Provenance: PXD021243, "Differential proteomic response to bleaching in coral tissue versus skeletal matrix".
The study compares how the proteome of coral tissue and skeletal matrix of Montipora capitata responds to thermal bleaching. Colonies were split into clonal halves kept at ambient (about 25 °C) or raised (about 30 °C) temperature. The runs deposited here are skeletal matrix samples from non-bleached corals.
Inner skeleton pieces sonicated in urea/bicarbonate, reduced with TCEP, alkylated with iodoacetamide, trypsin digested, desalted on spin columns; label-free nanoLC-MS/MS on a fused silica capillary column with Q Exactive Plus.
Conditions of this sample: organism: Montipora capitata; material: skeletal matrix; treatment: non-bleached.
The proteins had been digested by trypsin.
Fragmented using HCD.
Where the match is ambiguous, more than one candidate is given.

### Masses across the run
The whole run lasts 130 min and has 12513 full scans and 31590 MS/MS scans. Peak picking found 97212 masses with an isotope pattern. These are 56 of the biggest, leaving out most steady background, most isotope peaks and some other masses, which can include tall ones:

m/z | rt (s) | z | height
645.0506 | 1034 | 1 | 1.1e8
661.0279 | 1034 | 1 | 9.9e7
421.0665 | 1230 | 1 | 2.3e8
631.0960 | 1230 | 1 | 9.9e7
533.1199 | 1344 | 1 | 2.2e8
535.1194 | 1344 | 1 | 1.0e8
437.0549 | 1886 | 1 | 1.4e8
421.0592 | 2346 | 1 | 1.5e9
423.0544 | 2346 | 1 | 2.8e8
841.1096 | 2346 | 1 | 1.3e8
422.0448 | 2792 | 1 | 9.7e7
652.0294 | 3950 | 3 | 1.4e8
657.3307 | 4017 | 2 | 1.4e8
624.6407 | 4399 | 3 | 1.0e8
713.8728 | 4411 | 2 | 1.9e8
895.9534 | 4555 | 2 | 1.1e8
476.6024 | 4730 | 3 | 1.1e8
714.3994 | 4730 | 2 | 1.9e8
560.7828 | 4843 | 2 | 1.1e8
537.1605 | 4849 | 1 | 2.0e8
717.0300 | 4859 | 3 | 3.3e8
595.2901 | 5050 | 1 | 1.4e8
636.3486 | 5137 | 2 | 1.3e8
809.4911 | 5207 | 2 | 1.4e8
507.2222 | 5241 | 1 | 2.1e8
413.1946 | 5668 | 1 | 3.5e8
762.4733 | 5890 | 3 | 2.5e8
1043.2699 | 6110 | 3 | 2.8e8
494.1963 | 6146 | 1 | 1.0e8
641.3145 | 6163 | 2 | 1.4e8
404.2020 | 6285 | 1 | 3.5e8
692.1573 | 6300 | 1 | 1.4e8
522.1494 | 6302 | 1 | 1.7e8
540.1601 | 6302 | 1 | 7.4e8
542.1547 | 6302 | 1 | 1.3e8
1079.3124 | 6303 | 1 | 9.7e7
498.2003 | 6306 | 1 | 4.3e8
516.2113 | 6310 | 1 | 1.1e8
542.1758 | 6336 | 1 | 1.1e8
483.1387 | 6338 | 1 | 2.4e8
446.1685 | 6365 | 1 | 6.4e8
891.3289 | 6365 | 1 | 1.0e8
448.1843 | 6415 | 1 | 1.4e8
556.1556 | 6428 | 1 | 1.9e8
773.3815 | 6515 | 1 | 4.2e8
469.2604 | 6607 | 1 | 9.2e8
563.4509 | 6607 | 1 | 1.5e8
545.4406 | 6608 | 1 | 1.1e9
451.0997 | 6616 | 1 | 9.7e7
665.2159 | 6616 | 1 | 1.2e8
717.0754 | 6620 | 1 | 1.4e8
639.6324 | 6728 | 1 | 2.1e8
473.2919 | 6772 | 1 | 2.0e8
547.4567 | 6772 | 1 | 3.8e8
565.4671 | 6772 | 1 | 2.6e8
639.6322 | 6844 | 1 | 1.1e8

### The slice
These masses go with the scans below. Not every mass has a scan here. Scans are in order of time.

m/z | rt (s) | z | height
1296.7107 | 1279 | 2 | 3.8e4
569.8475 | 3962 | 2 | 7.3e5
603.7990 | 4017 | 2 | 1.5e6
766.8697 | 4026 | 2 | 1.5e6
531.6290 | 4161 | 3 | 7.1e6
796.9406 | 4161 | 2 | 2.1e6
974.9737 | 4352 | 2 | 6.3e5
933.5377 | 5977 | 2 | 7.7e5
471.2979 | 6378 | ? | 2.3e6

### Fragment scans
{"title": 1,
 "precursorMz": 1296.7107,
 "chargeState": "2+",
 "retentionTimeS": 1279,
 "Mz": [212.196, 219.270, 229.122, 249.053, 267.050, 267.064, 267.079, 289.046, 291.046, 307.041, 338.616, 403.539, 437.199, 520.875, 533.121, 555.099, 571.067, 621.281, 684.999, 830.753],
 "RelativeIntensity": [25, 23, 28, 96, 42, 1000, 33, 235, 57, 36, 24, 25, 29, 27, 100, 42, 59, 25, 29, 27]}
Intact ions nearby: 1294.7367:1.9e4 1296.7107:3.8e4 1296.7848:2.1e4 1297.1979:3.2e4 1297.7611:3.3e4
Ranked matches: unidentified

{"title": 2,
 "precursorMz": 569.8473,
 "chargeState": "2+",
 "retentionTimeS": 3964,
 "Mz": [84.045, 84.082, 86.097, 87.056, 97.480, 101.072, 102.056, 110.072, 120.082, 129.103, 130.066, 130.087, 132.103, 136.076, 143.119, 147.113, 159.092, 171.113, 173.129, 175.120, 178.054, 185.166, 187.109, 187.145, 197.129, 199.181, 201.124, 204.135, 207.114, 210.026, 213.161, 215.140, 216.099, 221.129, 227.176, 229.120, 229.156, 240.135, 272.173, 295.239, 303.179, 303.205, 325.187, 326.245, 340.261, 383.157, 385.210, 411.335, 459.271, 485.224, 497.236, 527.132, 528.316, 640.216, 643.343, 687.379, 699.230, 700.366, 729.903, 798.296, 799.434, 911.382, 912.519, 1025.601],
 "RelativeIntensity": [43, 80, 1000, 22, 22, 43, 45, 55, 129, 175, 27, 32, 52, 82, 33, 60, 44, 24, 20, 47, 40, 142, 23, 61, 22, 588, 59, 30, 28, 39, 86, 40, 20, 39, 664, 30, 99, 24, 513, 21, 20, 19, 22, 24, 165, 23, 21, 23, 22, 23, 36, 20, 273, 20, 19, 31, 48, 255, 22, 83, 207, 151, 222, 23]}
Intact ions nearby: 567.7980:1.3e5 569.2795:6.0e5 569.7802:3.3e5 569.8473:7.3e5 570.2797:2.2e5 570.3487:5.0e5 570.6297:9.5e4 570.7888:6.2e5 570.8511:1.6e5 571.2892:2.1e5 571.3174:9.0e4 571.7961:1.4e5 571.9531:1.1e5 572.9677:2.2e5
Ranked matches: {"ILLVGDPQVGK": "almost certain"}
Explained peaks: 84.05 [Imm-Q-NH3]; 84.08 [Imm-K-NH3]; 86.10 [Imm-L/I]; 101.07 [Imm-Q]; 129.10 [y1-H2O]; 130.09 [y1-NH3]; 147.11 [y1]; 185.17 [internal LV-CO]; 187.11 [y2-NH3]; 199.18 [a2]; 204.14 [y2]; 213.16 [internal LV]; 227.18 [b2]; 303.21 [y3]; 325.19 [internal PQV]; 326.25 [internal LLV]; 340.26 [b3]; 385.21 [internal LVGD]; 528.32 [y5]; 643.34 [y6]; 700.37 [y7]; 799.43 [y8]; 912.52 [y9]; 1025.60 [y10]

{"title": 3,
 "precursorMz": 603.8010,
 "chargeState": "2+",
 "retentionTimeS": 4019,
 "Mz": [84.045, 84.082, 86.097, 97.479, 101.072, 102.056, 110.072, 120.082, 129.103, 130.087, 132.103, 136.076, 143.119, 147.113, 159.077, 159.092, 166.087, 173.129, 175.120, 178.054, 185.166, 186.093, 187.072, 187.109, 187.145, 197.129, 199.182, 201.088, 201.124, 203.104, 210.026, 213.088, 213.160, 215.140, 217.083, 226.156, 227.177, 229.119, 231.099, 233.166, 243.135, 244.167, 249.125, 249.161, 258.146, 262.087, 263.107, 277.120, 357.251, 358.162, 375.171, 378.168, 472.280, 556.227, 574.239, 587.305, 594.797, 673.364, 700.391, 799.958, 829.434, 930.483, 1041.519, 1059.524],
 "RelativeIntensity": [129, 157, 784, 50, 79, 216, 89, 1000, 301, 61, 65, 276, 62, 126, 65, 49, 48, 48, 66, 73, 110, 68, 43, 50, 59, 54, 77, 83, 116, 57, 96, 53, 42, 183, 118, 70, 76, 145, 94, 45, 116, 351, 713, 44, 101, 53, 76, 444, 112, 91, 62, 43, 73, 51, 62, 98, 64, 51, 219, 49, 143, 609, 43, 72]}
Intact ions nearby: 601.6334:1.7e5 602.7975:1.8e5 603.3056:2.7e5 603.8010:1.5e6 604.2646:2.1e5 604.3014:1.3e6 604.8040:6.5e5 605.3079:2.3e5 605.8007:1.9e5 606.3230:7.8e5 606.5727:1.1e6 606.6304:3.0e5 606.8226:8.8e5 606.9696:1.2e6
Ranked matches: {"FETELDDLPK": "almost certain"}
Explained peaks: 84.05 [Imm-E-H2O]; 84.08 [Imm-K-NH3]; 86.10 [Imm-L/I]; 102.06 [Imm-E]; 120.08 [Imm-F]; 129.10 [y1-H2O]; 130.09 [y1-NH3]; 147.11 [y1]; 201.12 [internal LD-CO]; 203.10 [internal ET-CO]; 213.09 [internal ET-H2O]; 215.14 [internal EL-CO]; 226.16 [y2-H2O]; 229.12 [internal LD]; 231.10 [internal ET]; 243.14 [internal EL]; 244.17 [y2]; 249.13 [a2]; 277.12 [b2]; 357.25 [y3]; 358.16 [internal ELD]; 378.17 [b3]; 472.28 [y4]; 587.31 [y5]; 594.80 [p-H2O²⁺]; 700.39 [y6]; 829.43 [y7]; 930.48 [y8]; 1041.52 [y9-H2O]; 1059.52 [y9]

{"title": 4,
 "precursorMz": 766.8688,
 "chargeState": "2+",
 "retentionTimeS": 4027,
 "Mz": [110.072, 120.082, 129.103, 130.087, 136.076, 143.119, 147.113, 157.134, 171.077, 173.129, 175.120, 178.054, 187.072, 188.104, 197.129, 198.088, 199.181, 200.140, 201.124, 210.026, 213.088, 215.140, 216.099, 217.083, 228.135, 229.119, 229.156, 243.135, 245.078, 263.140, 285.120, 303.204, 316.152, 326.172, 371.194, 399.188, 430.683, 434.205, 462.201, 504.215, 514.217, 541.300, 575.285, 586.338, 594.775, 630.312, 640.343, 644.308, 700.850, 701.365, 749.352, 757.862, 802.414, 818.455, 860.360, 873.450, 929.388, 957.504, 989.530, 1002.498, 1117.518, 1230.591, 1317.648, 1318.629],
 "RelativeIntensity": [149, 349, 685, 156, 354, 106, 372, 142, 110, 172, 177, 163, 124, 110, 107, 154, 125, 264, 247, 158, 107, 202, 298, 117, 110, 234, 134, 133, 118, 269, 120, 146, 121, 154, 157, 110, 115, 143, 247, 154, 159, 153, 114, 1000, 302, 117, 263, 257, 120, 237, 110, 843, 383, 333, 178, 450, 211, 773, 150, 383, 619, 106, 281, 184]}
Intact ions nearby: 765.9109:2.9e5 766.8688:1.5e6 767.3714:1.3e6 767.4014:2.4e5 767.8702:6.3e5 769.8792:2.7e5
Ranked matches: {"QSSLDEATDPWGVK": "almost certain"}
Explained peaks: 129.10 [y1-H2O]; 130.09 [y1-NH3]; 147.11 [y1]; 173.13 [internal SL-CO]; 188.10 [a2]; 198.09 [b2-H2O]; 201.12 [internal SL]; 213.09 [internal DP]; 216.10 [b2]; 217.08 [internal TD]; 229.12 [internal LD]; 229.16 [y2-NH3]; 245.08 [internal DE]; 285.12 [b3-H2O]; 303.20 [y3]; 316.15 [internal SLD]; 399.19 [b4-NH3]; 514.22 [b5-NH3]; 586.34 [y5]; 701.37 [y6]; 757.86 [p-H2O²⁺]; 802.41 [y7]; 873.45 [y8]; 929.39 [b9-H2O]; 1002.50 [y9]; 1117.52 [y10]; 1317.65 [y12]

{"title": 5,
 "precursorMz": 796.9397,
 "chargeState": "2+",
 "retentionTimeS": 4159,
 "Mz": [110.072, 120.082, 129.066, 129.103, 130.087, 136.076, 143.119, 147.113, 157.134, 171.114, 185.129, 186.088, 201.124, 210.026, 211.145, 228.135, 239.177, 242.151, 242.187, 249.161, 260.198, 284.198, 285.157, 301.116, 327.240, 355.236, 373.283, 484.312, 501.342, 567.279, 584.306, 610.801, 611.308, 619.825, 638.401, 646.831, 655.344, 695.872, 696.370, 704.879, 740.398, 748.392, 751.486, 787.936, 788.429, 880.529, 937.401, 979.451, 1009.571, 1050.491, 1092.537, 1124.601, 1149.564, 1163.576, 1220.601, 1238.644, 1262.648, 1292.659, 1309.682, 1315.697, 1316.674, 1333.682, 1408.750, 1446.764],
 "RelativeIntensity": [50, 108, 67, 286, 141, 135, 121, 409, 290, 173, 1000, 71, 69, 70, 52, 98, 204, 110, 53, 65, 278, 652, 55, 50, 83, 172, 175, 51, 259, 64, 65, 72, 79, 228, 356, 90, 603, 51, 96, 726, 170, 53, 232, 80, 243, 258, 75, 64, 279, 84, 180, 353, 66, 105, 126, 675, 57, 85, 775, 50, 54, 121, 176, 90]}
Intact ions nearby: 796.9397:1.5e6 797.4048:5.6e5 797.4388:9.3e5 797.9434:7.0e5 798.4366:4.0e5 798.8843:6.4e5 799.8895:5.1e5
Ranked matches: {"LAVANDEELHQLLK": "almost certain"}
Explained peaks: 110.07 [Imm-H]; 129.10 [y1-H2O]; 130.09 [y1-NH3]; 143.12 [internal AV-CO]; 147.11 [y1]; 157.13 [a2]; 171.11 [internal AV]; 185.13 [b2]; 186.09 [internal AN]; 242.15 [internal QL]; 242.19 [y2-H2O]; 260.20 [y2]; 284.20 [b3]; 285.16 [internal VAN]; 301.12 [internal AND]; 327.24 [a4]; 355.24 [b4]; 373.28 [y3]; 484.31 [y4-NH3]; 501.34 [y4]; 567.28 [b6-NH3]; 584.31 [b6]; 610.80 [b11²⁺]; 611.31 [y10-NH3²⁺]; 619.83 [y10²⁺]; 638.40 [y5]; 646.83 [y11-NH3²⁺]; 655.34 [y11²⁺]; 695.87 [y12-H2O²⁺]; 696.37 [y12-NH3²⁺]; 704.88 [y12²⁺]; 740.40 [y13²⁺]; 751.49 [y6]; 787.94 [p-H2O²⁺]; 788.43 [p-NH3²⁺]; 880.53 [y7]; 1009.57 [y8]; 1092.54 [b10]; 1124.60 [y9]; 1220.60 [b11]; 1238.64 [y10]; 1292.66 [y11-NH3]; 1309.68 [y11]; 1333.68 [b12]; 1408.75 [y12]; 1446.76 [b13]

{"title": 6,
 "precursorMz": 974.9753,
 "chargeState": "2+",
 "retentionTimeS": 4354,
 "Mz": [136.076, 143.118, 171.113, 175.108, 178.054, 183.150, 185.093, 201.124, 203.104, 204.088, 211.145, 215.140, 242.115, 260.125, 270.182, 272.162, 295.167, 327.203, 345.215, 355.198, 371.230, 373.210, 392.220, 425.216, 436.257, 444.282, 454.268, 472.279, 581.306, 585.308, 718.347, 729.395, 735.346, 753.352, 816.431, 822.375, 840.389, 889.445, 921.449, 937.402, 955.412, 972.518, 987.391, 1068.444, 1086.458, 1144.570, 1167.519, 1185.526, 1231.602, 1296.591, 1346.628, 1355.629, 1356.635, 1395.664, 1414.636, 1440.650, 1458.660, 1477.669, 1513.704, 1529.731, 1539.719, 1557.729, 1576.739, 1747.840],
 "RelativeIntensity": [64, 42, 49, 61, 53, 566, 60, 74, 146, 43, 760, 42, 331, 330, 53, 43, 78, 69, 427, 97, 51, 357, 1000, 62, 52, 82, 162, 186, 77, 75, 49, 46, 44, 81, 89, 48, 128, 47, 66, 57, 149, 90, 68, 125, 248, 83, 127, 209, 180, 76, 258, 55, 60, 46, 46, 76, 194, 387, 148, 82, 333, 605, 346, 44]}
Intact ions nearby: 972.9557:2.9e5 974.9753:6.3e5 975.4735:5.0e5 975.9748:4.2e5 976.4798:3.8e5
Ranked matches: {"TTGIVMDSGDGVSHTVPIY": "almost certain"}
Explained peaks: 136.08 [Imm-Y]; 143.12 [internal GI-CO]; 171.11 [internal GI]; 175.11 [a2]; 183.15 [internal PI-CO]; 185.09 [b2-H2O]; 201.12 [internal TV]; 203.10 [b2]; 211.15 [internal PI]; 242.12 [b3-H2O]; 260.13 [b3]; 270.18 [internal GIV]; 272.16 [internal TGI]; 295.17 [y2]; 345.22 [a4]; 355.20 [b4-H2O]; 371.23 [internal TGIV]; 373.21 [b4]; 392.22 [y3]; 425.22 [internal VSHT]; 444.28 [a5]; 454.27 [b5-H2O]; 472.28 [b5]; 585.31 [b6-H2O]; 718.35 [b7]; 729.40 [y6]; 816.43 [y7]; 972.52 [y9]; 1144.57 [y11]; 1231.60 [y12]; 1346.63 [y13]; 1440.65 [b15-H2O]; 1458.66 [b15]; 1477.67 [y14]; 1529.73 [a16]; 1539.72 [b16-H2O]; 1557.73 [b16]; 1576.74 [y15]

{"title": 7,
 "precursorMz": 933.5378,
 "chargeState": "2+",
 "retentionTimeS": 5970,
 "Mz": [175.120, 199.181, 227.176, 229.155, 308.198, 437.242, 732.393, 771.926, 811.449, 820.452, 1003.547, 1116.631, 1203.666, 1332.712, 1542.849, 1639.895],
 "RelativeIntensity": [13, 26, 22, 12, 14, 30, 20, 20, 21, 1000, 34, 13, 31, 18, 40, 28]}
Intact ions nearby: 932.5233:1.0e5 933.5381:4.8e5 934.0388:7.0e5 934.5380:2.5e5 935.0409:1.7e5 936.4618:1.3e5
Ranked matches: unassigned

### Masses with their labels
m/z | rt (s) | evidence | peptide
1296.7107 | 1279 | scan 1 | no label
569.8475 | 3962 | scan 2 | ILLVGDPQVGK
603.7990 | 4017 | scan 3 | FETELDDLPK
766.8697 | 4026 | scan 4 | QSSLDEATDPWGVK
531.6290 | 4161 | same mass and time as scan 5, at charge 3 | LAVANDEELHQLLK
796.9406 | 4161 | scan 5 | LAVANDEELHQLLK
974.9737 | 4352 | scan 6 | TTGIVMDSGDGVSHTVPIY
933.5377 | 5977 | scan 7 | no label
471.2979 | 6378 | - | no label